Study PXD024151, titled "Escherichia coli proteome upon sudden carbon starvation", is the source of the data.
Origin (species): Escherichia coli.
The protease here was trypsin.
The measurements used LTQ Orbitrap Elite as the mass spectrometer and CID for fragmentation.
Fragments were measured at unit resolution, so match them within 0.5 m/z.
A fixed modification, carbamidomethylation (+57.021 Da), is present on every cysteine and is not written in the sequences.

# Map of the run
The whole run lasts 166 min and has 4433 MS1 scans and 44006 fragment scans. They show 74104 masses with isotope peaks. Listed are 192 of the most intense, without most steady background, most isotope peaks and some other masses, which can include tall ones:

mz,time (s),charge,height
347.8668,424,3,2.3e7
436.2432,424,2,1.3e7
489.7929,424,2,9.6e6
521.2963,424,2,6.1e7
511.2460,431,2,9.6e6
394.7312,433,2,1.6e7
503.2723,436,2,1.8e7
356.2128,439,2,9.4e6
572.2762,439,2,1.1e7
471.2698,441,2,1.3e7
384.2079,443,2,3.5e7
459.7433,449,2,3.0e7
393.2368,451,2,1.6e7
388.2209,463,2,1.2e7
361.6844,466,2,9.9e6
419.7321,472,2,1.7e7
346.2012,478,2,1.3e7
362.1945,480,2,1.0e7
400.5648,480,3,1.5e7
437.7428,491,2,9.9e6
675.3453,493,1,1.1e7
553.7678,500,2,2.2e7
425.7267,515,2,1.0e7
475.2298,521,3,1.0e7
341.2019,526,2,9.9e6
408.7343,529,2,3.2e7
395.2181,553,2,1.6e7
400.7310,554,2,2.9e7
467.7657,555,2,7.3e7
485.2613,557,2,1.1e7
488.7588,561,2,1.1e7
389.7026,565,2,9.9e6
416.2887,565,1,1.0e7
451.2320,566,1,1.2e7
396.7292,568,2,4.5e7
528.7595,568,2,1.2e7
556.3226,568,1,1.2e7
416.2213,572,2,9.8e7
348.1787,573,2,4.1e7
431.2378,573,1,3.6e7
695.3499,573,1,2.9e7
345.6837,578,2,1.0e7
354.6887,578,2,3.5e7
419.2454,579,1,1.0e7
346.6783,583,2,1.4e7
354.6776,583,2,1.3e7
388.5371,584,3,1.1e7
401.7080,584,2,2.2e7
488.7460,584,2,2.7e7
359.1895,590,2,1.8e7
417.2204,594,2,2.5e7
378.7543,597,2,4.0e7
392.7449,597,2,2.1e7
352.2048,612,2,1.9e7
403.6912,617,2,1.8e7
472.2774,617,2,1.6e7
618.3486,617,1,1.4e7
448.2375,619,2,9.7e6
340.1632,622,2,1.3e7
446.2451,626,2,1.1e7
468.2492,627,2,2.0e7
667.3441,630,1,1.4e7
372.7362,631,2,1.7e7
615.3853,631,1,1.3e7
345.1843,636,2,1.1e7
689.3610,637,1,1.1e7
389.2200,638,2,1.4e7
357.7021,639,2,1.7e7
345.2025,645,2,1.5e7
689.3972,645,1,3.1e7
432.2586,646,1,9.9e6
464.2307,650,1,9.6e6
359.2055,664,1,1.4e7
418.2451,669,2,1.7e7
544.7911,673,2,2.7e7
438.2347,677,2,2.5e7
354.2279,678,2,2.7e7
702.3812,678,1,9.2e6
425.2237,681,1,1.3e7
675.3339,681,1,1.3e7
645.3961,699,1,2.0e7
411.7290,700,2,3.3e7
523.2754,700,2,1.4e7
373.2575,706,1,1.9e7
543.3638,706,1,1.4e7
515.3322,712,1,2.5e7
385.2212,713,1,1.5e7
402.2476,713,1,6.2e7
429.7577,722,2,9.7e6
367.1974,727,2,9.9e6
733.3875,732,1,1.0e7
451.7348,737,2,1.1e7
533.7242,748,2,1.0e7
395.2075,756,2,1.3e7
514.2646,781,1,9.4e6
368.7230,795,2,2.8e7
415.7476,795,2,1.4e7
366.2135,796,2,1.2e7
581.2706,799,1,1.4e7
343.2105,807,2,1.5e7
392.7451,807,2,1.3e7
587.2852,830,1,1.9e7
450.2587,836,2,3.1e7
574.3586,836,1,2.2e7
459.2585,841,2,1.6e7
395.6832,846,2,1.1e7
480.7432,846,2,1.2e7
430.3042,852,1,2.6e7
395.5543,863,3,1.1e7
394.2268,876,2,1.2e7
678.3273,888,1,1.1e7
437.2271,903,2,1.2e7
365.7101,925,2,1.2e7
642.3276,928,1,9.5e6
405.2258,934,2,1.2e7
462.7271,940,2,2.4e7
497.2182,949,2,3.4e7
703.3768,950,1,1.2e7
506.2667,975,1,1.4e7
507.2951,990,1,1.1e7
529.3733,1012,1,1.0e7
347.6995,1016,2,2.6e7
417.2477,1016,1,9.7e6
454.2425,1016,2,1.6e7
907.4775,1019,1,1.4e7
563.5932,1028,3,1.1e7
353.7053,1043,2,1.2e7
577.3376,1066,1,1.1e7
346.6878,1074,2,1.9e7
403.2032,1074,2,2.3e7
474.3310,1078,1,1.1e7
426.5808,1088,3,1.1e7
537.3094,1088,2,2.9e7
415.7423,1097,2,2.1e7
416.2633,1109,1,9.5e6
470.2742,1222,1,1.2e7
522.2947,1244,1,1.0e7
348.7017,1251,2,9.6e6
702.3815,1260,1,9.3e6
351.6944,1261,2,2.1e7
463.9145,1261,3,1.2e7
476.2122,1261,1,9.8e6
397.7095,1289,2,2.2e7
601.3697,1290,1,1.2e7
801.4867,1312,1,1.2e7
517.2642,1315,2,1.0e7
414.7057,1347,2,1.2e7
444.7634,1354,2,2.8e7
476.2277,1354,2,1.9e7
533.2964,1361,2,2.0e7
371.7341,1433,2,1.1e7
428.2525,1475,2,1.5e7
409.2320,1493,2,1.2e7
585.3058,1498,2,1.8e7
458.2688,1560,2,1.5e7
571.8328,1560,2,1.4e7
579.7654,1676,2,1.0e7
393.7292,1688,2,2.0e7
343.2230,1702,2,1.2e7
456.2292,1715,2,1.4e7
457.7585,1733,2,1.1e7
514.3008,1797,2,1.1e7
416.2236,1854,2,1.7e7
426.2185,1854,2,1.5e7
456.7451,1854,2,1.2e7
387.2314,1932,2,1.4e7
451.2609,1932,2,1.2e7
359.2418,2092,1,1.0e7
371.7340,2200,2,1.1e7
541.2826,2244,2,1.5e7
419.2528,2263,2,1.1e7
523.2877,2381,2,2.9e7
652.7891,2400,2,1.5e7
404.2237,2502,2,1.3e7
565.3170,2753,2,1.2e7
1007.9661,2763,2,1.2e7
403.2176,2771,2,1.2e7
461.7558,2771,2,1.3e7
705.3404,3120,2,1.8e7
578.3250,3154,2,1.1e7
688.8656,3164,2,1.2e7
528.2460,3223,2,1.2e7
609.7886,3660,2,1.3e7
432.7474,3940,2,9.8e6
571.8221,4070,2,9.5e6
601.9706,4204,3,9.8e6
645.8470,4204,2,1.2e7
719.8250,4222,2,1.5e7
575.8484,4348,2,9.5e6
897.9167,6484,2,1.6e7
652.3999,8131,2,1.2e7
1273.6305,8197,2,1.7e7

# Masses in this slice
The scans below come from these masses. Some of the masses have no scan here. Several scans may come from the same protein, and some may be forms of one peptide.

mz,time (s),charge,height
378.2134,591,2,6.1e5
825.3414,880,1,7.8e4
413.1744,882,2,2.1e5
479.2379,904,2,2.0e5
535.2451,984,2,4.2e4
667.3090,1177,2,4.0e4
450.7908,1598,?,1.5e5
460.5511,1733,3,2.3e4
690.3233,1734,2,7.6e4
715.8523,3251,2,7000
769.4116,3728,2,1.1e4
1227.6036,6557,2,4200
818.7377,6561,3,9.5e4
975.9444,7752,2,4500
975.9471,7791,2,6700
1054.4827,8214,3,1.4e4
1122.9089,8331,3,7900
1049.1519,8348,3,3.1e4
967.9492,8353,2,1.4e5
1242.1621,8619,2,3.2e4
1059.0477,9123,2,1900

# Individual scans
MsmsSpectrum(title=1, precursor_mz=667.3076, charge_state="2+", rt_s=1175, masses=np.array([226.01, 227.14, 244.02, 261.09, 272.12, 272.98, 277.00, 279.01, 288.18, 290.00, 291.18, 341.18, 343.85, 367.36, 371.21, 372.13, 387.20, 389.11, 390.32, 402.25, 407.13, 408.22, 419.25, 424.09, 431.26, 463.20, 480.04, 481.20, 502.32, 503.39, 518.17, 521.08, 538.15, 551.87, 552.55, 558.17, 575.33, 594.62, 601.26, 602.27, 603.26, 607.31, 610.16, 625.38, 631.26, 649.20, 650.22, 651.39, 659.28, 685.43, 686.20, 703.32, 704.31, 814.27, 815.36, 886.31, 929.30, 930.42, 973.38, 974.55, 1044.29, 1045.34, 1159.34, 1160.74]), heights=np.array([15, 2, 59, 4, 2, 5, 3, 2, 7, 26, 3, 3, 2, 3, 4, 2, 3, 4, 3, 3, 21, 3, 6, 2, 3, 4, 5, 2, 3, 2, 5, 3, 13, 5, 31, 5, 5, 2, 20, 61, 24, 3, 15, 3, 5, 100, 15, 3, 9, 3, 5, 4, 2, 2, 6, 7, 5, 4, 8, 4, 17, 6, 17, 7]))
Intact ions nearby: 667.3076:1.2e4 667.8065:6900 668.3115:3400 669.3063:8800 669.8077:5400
Labelled peaks: 272.12 (y2-H2O); 272.98 (y2-NH3); 290.00 (y2); 419.25 (y3); 431.26 (b4); 502.32 (b5); 552.55 (y9^2); 558.17 (y4-NH3); 575.33 (y4); 610.16 (y10^2); 631.26 (b6); 659.28 (precursor-NH3^2); 686.20 (y5-NH3); 703.32 (y5); 814.27 (y6-H2O); 815.36 (y6-NH3); 886.31 (y7-NH3); 973.38 (y8-NH3); 974.55 (y8-NH3 13C); 1044.29 (b9); 1045.34 (b9 13C); 1159.34 (b10)
Assignment: DDLSAEQREDR [very high]

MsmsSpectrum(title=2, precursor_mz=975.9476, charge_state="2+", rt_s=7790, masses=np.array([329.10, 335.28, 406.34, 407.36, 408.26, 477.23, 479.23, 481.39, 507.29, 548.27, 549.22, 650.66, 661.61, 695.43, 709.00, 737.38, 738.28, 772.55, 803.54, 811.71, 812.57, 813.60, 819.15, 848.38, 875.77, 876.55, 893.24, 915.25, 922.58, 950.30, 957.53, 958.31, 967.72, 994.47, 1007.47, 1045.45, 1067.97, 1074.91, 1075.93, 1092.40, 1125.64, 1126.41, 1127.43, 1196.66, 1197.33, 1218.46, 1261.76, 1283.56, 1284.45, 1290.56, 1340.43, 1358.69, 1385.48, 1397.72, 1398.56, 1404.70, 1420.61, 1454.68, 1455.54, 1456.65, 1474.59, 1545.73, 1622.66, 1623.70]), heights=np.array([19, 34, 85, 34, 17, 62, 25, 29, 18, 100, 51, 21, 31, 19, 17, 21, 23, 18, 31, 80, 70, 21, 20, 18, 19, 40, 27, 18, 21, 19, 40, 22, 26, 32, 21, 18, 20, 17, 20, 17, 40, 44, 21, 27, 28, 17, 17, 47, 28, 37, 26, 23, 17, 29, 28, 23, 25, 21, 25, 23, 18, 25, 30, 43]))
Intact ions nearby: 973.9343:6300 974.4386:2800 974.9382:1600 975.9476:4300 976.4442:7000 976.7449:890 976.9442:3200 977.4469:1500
Labelled peaks: 329.10 (b3); 335.28 (y3); 406.34 (y4); 477.23 (y5); 479.23 (b5-H2O); 548.27 (y6); 661.61 (y7); 737.38 (b8-H2O); 957.53 (b10); 994.47 (y10); 1125.64 (y11); 1196.66 (y12); 1283.56 (y13); 1284.45 (y13 13C); 1290.56 (b13); 1397.72 (y14); 1398.56 (y14 13C); 1454.68 (y15); 1474.59 (b15); 1545.73 (b16); 1622.66 (y17)
Assignment: EAQPAGNSAMM(ox)DALAAAMGK [high]

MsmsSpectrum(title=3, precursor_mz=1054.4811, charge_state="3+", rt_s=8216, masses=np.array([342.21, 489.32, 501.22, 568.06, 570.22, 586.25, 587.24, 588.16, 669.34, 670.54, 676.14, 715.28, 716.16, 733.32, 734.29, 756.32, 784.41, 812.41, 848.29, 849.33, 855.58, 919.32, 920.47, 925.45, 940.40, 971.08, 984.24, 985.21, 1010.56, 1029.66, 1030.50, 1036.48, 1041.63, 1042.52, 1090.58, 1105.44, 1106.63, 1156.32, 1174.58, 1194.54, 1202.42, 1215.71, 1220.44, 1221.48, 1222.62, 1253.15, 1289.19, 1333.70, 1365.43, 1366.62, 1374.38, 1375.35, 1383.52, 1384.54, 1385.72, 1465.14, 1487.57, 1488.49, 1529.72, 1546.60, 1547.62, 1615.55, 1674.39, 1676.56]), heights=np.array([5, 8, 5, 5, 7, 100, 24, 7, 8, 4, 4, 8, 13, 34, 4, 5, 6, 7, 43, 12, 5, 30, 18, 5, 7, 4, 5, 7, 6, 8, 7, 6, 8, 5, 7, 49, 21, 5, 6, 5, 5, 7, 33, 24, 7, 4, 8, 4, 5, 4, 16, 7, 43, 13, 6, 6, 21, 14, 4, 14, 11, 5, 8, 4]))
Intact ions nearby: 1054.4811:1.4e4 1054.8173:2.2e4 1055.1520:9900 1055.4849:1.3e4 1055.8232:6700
Labelled peaks: 489.32 (y5); 586.25 (y6); 587.24 (y6 13C); 715.28 (y7-H2O); 733.32 (y7); 734.29 (y7 13C); 812.41 (b7); 848.29 (y8); 849.33 (y8 13C); 919.32 (y9); 920.47 (y9 13C); 1105.44 (y11); 1106.63 (y11 13C); 1174.58 (b10); 1202.42 (y12-H2O); 1220.44 (y12); 1221.48 (y12 13C); 1374.38 (b12); 1375.35 (b12 13C); 1383.52 (y13); 1384.54 (y13 13C); 1487.57 (b13); 1488.49 (b13 13C); 1546.60 (y14); 1547.62 (y14 13C); 1615.55 (b14)
Assignment: YAPDEVHTFNSLLQYYDGEADM(ox)PGGLSR [very high]

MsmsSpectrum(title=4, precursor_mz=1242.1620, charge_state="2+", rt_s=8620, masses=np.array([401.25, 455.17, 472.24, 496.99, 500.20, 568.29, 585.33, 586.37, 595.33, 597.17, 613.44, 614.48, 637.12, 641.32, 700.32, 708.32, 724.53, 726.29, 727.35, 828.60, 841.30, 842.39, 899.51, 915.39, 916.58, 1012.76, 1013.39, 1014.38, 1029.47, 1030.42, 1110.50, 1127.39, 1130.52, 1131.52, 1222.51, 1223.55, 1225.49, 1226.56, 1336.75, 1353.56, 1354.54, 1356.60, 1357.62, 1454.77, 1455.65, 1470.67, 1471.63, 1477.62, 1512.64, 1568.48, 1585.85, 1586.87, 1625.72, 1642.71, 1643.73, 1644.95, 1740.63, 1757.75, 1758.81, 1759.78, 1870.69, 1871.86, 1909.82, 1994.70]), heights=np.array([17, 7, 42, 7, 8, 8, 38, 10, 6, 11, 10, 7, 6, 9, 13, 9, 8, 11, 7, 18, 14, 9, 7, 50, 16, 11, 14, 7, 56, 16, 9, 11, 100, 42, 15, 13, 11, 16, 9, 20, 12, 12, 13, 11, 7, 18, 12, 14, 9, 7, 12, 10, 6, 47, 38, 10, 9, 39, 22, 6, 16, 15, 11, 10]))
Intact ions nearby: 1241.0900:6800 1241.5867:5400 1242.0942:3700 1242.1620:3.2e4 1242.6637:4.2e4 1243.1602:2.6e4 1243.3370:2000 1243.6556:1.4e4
Labelled peaks: 401.25 (y3); 455.17 (y4-NH3); 472.24 (y4); 500.20 (b5); 568.29 (y5-NH3); 585.33 (y5); 586.37 (y5 13C); 595.33 (b6-H2O); 700.32 (y6); 708.32 (b7-H2O); 726.29 (b7); 841.30 (b8); 842.39 (b8 13C); 915.39 (y8); 916.58 (y8 13C); 1013.39 (b10); 1014.38 (b10 13C); 1029.47 (y9); 1030.42 (y9 13C); 1127.39 (b11); 1130.52 (y10); 1131.52 (y10 13C); 1222.51 (b12-H2O); 1223.55 (b12-H2O 13C); 1225.49 (y11-H2O); 1226.56 (y11-NH3); 1353.56 (b13); 1354.54 (b13 13C); 1356.60 (y12); 1454.77 (b14); 1455.65 (b14 13C); 1470.67 (y13); 1471.63 (y13 13C); 1568.48 (b15); 1585.85 (y14); 1586.87 (y14 13C); 1625.72 (y15-NH3); 1642.71 (y15); 1643.73 (y15 13C); 1757.75 (y16); 1758.81 (y16 13C)
Assignment: AEGEILLDGDNILTNSQDIALLR [very high]

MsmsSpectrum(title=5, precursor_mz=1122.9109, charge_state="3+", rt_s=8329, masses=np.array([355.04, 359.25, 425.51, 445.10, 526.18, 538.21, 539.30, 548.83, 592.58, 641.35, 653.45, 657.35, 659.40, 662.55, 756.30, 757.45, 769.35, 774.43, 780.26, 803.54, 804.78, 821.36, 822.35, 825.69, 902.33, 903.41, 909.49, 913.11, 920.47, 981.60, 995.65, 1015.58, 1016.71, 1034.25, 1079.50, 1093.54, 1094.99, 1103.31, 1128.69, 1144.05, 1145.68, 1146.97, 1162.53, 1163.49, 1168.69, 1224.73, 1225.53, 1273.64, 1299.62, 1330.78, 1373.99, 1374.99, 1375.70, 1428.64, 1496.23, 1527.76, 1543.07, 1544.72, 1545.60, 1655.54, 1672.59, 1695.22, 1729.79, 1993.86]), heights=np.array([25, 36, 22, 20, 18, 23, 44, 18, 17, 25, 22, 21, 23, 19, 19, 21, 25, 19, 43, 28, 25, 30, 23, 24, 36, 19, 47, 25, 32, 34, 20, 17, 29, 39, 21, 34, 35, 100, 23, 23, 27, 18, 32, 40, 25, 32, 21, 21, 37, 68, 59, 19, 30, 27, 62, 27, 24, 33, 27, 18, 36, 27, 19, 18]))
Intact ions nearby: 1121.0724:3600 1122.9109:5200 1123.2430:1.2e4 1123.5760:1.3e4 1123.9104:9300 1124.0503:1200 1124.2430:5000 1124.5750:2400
Labelled peaks: 539.30 (y4); 641.35 (y18^3 or y11-H2O^2); 780.26 (y6); 821.36 (b7); 902.33 (b8-H2O); 909.49 (y7); 920.47 (b8); 1034.25 (b20^2 or y29-H2O^3); 1103.31 (y21^2); 1162.53 (b10); 1273.64 (y24^2); 1299.62 (y11); 1373.99 (y26^2); 1428.64 (b13-NH3); 1496.23 (y28^2); 1527.76 (b14-NH3); 1544.72 (b14); 1545.60 (b14 13C)
Assignment: FTQPFSLVNQPDAVGAPINAGDFAEQINHIR [high]

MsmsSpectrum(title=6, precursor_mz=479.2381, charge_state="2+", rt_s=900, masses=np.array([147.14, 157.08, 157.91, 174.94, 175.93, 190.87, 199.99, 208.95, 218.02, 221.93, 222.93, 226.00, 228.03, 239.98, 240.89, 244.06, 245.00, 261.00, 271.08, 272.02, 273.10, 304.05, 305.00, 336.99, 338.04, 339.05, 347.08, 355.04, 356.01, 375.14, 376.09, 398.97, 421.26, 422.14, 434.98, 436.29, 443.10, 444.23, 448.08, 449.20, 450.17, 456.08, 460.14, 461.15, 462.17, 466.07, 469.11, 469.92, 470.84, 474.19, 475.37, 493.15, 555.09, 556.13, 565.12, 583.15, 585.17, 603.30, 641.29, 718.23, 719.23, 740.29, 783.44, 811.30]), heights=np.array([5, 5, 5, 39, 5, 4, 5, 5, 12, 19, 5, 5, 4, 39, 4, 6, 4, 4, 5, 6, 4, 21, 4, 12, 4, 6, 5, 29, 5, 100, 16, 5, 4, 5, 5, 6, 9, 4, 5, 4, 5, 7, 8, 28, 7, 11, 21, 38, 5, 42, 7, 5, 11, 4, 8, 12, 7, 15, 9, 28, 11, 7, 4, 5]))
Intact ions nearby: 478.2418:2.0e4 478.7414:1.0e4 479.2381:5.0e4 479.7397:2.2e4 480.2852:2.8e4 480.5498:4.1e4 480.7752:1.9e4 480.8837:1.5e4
Labelled peaks: 157.08 (y1-H2O); 174.94 (y1); 221.93 (b2-H2O); 239.98 (b2); 304.05 (y2); 336.99 (b3-H2O); 355.04 (b3); 356.01 (b3 13C); 375.14 (y3); 376.09 (y3 13C); 466.07 (b4-H2O); 469.92 (precursor-H2O^2); 474.19 (y4); 475.37 (y4 13C); 565.12 (b5-H2O); 583.15 (b5); 585.17 (y5-H2O); 603.30 (y5); 718.23 (y6); 719.23 (y6 13C)
Assignment: (pyro)-QKDEVAER [very high]

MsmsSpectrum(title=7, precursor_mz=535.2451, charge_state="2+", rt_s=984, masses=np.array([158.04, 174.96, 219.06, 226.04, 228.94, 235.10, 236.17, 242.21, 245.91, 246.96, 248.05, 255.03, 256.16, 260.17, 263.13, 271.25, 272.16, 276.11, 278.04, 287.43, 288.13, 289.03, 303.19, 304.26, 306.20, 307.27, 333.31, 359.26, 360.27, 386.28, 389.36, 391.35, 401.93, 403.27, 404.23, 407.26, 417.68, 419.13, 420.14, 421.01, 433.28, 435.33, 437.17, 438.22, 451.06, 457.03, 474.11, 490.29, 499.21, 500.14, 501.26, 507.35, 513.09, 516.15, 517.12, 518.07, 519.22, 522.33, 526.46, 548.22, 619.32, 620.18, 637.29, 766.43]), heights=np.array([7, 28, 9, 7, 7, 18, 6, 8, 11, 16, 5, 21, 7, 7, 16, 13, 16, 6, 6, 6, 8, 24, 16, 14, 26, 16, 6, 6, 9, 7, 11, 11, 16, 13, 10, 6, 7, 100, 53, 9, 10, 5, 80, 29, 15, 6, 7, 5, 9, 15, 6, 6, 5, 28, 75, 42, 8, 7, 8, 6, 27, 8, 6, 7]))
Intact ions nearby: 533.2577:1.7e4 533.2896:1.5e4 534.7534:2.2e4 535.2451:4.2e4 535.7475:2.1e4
Labelled peaks: no assignments
Assignment: none found

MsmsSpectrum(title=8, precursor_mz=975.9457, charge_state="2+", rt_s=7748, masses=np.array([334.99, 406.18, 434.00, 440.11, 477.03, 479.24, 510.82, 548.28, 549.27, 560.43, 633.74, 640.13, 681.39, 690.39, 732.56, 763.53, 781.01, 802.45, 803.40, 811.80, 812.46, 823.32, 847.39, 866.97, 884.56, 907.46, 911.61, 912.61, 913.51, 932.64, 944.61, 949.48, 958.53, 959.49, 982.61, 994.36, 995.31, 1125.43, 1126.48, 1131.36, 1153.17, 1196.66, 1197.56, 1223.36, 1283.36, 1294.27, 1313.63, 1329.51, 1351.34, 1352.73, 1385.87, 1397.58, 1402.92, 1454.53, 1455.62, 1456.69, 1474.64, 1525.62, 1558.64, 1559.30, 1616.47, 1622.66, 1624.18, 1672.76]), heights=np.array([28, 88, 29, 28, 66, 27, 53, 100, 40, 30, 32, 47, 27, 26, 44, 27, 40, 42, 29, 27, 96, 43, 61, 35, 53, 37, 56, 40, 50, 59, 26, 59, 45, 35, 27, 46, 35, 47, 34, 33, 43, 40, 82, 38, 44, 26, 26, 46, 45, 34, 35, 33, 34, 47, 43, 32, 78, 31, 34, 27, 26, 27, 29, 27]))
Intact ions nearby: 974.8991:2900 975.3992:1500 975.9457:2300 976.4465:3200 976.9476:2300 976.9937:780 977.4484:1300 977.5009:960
The same precursor as scan 2. Recurring here: scan 2's y6, y10, y11, y12, y13, y14, y15 and y17.
Labelled peaks: 334.99 (y3); 406.18 (y4); 477.03 (y5); 479.24 (b5-H2O); 548.28 (y6); 549.27 (y6 13C); 690.39 (y14-H2O^2); 732.56 (y8); 763.53 (y16^2); 811.80 (y17^2); 847.39 (y9); 911.61 (y19^2); 994.36 (y10); 995.31 (y10 13C); 1125.43 (y11); 1126.48 (y11 13C); 1196.66 (y12); 1283.36 (y13); 1397.58 (y14); 1454.53 (y15); 1455.62 (y15 13C); 1474.64 (b15); 1525.62 (y16); 1616.47 (b17); 1622.66 (y17)
Assignment: EAQPAGNSAMM(ox)DALAAAMGK [moderate]; else EAQPAGNSAM(ox)MDALAAAMGK [very low]

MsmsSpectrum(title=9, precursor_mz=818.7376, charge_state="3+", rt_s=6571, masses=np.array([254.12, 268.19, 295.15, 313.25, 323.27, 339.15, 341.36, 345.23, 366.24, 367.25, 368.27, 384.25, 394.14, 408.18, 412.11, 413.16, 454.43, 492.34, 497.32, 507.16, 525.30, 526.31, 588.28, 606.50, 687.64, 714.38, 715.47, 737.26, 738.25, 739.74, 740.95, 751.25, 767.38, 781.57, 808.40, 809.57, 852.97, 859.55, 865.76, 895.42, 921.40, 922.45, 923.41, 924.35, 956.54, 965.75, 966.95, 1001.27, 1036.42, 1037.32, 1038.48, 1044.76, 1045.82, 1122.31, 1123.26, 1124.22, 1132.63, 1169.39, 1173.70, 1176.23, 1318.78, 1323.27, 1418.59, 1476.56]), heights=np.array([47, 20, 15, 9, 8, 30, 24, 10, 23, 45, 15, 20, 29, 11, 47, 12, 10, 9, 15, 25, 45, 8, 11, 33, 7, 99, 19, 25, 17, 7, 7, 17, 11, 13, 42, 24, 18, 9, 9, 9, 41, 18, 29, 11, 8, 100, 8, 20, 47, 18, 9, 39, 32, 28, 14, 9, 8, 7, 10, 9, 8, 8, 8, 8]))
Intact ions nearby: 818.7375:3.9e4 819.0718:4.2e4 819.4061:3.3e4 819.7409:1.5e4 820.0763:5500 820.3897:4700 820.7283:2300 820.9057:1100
Labelled peaks: 268.19 (b3); 345.23 (y3); 367.25 (b4); 368.27 (b4 13C); 454.43 (b5); 492.34 (y4); 497.32 (a6); 507.16 (b6-H2O); 525.30 (b6); 526.31 (b6 13C); 588.28 (y5-H2O); 606.50 (y5); 737.26 (y6); 751.25 (b8); 767.38 (b16^2); 808.40 (y7); 809.57 (y7 13C); 859.55 (b18^2); 921.40 (y8); 922.45 (y8 13C); 956.54 (y18-H2O^2); 965.75 (y18^2); 1001.27 (y19^2); 1036.42 (y9 or b11); 1044.76 (y20^2); 1173.70 (y10); 1418.59 (y13 or b15)
Assignment: IPGVSAPENNGTGSHDLAMNFGIR [very high]

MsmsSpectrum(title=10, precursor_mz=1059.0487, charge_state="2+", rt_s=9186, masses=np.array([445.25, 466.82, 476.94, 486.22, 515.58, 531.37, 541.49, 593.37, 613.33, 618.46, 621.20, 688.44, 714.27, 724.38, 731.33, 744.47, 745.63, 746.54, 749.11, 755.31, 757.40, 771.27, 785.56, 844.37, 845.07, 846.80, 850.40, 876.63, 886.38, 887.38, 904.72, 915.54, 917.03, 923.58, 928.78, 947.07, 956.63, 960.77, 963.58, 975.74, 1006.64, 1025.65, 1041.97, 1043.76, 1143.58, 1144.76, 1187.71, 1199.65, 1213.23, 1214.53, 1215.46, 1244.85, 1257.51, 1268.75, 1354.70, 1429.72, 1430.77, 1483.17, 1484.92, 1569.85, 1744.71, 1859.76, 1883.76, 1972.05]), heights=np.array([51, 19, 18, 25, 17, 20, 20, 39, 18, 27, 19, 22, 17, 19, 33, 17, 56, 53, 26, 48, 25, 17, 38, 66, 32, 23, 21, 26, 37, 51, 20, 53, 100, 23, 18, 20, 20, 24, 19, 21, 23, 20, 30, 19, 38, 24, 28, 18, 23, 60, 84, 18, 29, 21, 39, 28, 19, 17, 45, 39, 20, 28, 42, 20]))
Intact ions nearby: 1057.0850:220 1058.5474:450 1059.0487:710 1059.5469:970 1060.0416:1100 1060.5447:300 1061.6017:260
Labelled peaks: no assignments
Assignment: unassigned

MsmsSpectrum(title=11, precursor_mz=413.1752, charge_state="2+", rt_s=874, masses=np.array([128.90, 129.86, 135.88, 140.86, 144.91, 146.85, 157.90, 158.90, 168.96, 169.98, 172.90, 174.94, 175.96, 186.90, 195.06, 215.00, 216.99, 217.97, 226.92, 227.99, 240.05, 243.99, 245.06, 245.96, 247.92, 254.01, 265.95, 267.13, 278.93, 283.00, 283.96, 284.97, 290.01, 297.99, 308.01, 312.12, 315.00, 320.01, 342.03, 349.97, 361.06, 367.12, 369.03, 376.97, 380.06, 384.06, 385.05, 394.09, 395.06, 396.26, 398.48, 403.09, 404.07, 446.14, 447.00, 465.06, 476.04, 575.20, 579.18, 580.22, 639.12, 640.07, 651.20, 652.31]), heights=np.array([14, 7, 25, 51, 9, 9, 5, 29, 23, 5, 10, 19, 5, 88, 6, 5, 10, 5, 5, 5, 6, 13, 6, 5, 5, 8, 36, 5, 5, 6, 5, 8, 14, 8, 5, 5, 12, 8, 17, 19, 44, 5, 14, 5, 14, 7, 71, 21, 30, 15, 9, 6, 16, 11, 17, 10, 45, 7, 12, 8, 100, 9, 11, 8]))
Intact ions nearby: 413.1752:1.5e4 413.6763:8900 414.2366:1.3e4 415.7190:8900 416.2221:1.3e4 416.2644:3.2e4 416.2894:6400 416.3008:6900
Labelled peaks: 135.88 (imm(Y)); 157.90 (y1-NH3); 158.90 (a2); 168.96 (b2-H2O); 174.94 (y1); 186.90 (b2); 290.01 (y2); 320.01 (y5^2); 349.97 (b3); 361.06 (y3); 404.07 (precursor-H2O^2); 447.00 (b4-H2O); 465.06 (b4); 476.04 (y4); 639.12 (y5); 640.07 (y5 13C); 651.20 (b6)
Assignment: ADYDADR [very high]

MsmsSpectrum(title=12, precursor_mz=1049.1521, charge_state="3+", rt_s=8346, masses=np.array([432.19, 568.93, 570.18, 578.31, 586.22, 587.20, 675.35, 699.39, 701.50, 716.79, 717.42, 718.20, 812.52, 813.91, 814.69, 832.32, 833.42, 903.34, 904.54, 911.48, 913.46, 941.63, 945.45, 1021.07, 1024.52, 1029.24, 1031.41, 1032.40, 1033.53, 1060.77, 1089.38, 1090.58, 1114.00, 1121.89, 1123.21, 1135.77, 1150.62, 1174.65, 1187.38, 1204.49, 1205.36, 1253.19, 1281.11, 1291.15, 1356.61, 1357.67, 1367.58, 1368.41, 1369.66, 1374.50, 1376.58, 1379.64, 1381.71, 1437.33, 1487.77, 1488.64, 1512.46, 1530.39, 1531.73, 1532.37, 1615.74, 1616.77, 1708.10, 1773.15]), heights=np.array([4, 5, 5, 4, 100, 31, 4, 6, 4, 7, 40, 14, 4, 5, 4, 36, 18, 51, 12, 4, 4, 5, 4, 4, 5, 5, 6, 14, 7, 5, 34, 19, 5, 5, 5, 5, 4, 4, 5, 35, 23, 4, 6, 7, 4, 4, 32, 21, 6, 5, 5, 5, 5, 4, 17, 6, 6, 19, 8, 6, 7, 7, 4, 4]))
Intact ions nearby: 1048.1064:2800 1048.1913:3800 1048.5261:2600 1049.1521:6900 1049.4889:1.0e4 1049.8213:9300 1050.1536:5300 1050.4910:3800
Against scan 3, the neutral mass is about 15.99 Da lighter. Shared peaks include scan 3's b12, b13, b14 and y6. Shifted by that mass: scan 3's y7 to 717.42, y8 to 832.32, y9 to 903.34, y11 to 1089.38, y12 to 1204.49.
Labelled peaks: 432.19 (y4); 586.22 (y6); 587.20 (y6 13C); 699.39 (y7-H2O); 717.42 (y7); 832.32 (y8); 833.42 (y8 13C); 903.34 (y9); 904.54 (y9 13C); 913.46 (b8); 1032.40 (y10); 1033.53 (y10 13C); 1089.38 (y11); 1121.89 (b19^2); 1204.49 (y12); 1205.36 (y12 13C); 1356.61 (b12-H2O); 1367.58 (y13); 1368.41 (y13 13C); 1374.50 (b12); 1487.77 (b13); 1488.64 (b13 13C); 1530.39 (y14); 1615.74 (b14); 1616.77 (b14 13C)
Assignment: YAPDEVHTFNSLLQYYDGEADMPGGLSR [very high]

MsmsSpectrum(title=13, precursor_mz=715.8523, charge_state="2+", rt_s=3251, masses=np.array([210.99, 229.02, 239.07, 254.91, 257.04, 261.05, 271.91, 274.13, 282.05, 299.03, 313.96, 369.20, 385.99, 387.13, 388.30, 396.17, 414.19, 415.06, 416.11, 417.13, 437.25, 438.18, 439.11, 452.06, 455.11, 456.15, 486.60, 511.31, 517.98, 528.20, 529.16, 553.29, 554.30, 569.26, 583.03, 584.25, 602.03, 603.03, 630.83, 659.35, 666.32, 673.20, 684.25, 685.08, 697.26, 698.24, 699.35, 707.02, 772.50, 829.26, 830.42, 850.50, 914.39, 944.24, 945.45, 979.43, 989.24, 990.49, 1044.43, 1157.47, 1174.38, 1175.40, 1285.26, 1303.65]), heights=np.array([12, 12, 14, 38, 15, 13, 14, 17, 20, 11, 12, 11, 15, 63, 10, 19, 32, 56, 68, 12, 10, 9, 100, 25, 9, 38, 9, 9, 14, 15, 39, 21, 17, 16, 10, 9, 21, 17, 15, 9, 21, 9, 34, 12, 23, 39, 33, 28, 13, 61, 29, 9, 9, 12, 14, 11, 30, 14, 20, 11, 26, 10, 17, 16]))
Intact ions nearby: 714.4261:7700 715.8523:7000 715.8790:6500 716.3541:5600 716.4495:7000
Labelled peaks: 229.02 (a2); 239.07 (y2 or b2-H2O); 257.04 (b2); 415.06 (y7^2); 452.06 (y4); 553.29 (y5); 602.03 (b5); 666.32 (y6); 707.02 (precursor-H2O^2); 829.26 (y7); 830.42 (y7 13C); 944.24 (y8); 979.43 (b8); 1157.47 (y10-NH3); 1174.38 (y10)
Assignment: KQTEDYITGRYG [very high]

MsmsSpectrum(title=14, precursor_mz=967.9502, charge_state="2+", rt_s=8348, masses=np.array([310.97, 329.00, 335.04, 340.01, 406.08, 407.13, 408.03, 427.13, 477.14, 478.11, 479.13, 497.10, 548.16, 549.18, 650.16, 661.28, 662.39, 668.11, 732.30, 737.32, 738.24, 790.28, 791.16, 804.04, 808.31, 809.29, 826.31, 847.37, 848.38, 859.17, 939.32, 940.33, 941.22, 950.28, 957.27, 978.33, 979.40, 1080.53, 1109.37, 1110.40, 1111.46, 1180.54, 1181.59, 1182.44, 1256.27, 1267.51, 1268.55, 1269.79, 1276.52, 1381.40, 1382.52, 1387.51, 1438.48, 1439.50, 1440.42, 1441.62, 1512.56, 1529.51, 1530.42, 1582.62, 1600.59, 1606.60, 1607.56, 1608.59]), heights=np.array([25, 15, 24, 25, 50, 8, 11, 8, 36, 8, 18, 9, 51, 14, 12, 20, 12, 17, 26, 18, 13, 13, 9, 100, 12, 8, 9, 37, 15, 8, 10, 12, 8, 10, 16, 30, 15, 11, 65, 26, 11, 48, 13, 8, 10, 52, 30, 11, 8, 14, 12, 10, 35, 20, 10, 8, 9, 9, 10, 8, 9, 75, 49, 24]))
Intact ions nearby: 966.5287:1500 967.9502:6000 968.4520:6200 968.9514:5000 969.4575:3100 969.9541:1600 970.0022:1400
Against scan 2, the neutral mass is about 15.99 Da lighter. Recurring here: scan 2's b3, b10, y3, y4, y5, y6 and y7. Shifted by that mass: scan 2's b16 to 1529.51, y10 to 978.33, y11 to 1109.37, y12 to 1180.54, y13 to 1267.51.
Labelled peaks: 310.97 (b3-H2O); 329.00 (b3); 335.04 (y3); 406.08 (y4); 407.13 (y4 13C); 408.03 (b4-H2O); 477.14 (y5); 478.11 (y5 13C); 479.13 (b5-H2O); 497.10 (b5); 548.16 (y6); 549.18 (y6 13C); 650.16 (b7-H2O); 661.28 (y7); 668.11 (b7); 732.30 (y8); 804.04 (y17^2); 808.31 (b9-H2O); 826.31 (b9); 847.37 (y9); 848.38 (y9 13C); 939.32 (b10-H2O); 940.33 (b10-NH3); 941.22 (b10-NH3 13C); 957.27 (b10); 978.33 (y10); 979.40 (y10 13C); 1109.37 (y11); 1110.40 (y11 13C); 1180.54 (y12); 1181.59 (y12 13C); 1267.51 (y13); 1268.55 (y13 13C); 1381.40 (y14); 1382.52 (y14 13C); 1387.51 (b14); 1438.48 (y15); 1439.50 (y15 13C); 1512.56 (b16-NH3); 1529.51 (b16); 1530.42 (b16 13C); 1582.62 (b17-H2O); 1600.59 (b17); 1606.60 (y17); 1607.56 (y17 13C)
Assignment: EAQPAGNSAMMDALAAAMGK [very high]

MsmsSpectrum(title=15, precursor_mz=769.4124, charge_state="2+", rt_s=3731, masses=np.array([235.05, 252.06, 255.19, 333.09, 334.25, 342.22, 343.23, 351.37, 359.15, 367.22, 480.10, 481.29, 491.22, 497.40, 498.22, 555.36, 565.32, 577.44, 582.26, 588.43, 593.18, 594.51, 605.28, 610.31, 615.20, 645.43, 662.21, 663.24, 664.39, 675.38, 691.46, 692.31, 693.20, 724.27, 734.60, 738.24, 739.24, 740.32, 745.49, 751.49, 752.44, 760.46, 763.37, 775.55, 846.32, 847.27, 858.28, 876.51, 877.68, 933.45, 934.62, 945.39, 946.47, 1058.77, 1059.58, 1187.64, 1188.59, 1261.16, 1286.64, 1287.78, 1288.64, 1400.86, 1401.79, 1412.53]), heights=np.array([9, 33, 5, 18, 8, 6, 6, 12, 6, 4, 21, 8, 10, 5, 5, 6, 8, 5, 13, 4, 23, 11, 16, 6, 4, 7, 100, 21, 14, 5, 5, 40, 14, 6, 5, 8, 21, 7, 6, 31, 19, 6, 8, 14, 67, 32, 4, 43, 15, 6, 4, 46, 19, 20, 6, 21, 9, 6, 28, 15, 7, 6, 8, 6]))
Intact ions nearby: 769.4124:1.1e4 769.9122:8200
Labelled peaks: 235.05 (b2-NH3); 252.06 (b2); 333.09 (y3 or b3-H2O); 351.37 (b3); 480.10 (b4); 481.29 (b4 13C); 491.22 (y5); 565.32 (a5); 593.18 (b5); 594.51 (y12^2); 605.28 (y6); 662.21 (y7); 663.24 (y7 13C); 675.38 (b6-NH3); 692.31 (b6); 693.20 (b6 13C); 745.49 (b7-H2O); 760.46 (precursor-H2O^2); 763.37 (b7); 775.55 (y8); 846.32 (y9); 847.27 (y9 13C); 858.28 (b8-H2O); 876.51 (b8); 877.68 (b8 13C); 933.45 (b9); 945.39 (y10); 946.47 (y10 13C); 1058.77 (y11); 1059.58 (y11 13C); 1187.64 (y12); 1286.64 (y13); 1287.78 (y13 13C); 1400.86 (y14)
Assignment: HNVELVAIGNGTASR [very high]

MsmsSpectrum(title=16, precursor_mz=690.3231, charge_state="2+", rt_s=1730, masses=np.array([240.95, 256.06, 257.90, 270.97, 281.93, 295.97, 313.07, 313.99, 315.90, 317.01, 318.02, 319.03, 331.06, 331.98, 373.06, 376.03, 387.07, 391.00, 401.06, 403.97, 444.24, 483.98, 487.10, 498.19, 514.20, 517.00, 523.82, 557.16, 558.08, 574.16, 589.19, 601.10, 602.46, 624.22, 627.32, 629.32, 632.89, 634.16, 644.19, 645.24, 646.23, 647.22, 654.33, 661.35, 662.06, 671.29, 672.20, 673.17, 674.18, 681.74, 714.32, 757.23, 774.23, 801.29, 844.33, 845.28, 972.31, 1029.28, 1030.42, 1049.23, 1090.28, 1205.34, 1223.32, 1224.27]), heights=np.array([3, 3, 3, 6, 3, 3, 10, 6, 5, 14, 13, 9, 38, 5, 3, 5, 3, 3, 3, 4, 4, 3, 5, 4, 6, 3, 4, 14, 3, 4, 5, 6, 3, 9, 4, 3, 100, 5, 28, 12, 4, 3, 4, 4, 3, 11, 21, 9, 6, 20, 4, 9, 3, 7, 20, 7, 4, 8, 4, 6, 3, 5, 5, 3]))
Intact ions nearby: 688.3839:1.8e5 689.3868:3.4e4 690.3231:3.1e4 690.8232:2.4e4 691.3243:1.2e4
Labelled peaks: 313.07 (y2-H2O); 317.01 (b3-NH3); 331.06 (y2 or y6^2); 373.06 (b4-H2O); 391.00 (b4); 523.82 (y10^2); 557.16 (y5-NH3); 558.08 (y5-NH3 13C); 574.16 (y5); 632.89 (y12^2); 644.19 (y6-NH3); 645.24 (y6-NH3 13C); 661.35 (y6); 844.33 (y8-NH3)
Assignment: DSMGQSLSGGERR [very high]

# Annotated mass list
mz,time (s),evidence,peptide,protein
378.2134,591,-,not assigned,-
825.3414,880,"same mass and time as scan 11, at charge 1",ADYDADR,fecA
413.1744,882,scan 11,ADYDADR,fecA
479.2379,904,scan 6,(pyro)-QKDEVAER,yqjC
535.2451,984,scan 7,not assigned,-
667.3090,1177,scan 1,DDLSAEQREDR,lptB
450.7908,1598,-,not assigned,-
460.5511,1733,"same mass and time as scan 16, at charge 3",DSMGQSLSGGERR,lptB
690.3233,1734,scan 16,DSMGQSLSGGERR,lptB
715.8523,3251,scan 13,KQTEDYITGRYG,pstB
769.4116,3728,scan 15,HNVELVAIGNGTASR,yhgF
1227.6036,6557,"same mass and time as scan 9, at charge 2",IPGVSAPENNGTGSHDLAMNFGIR,fecA
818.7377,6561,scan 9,IPGVSAPENNGTGSHDLAMNFGIR,fecA
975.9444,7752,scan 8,EAQPAGNSAMM(ox)DALAAAMGK (site uncertain),yhgF
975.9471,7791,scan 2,EAQPAGNSAMM(ox)DALAAAMGK,yhgF
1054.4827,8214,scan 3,YAPDEVHTFNSLLQYYDGEADM(ox)PGGLSR,fecA
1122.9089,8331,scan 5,FTQPFSLVNQPDAVGAPINAGDFAEQINHIR,mltA
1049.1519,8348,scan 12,YAPDEVHTFNSLLQYYDGEADMPGGLSR,fecA
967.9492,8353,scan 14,EAQPAGNSAMMDALAAAMGK,yhgF
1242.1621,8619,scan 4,AEGEILLDGDNILTNSQDIALLR,pstB
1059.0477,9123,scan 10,not assigned,-

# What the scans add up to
- Scans 1 and 16: 2 peptides of Lipopolysaccharide export system ATP-binding protein LptB (lptB, P0A9V3). These scans cover residues 107-117 and 132-144 of its 241 residues.
- Scans 2, 8, 14 and 15: 2 peptides of Protein YhgF (yhgF, P46837). These scans cover residues 378-392 and 752-771 of its 773 residues.
- Scans 3, 9, 11 and 12: 3 peptides of Fe(3+) dicitrate transport protein FecA (fecA, P13036). These scans cover residues 160-183 and 322-356 of its 774 residues.
- Scans 4 and 13: 2 peptides of Phosphate import ATP-binding protein PstB (pstB, P0AAH2). These scans cover residues 68-90 and 246-257 of its 257 residues.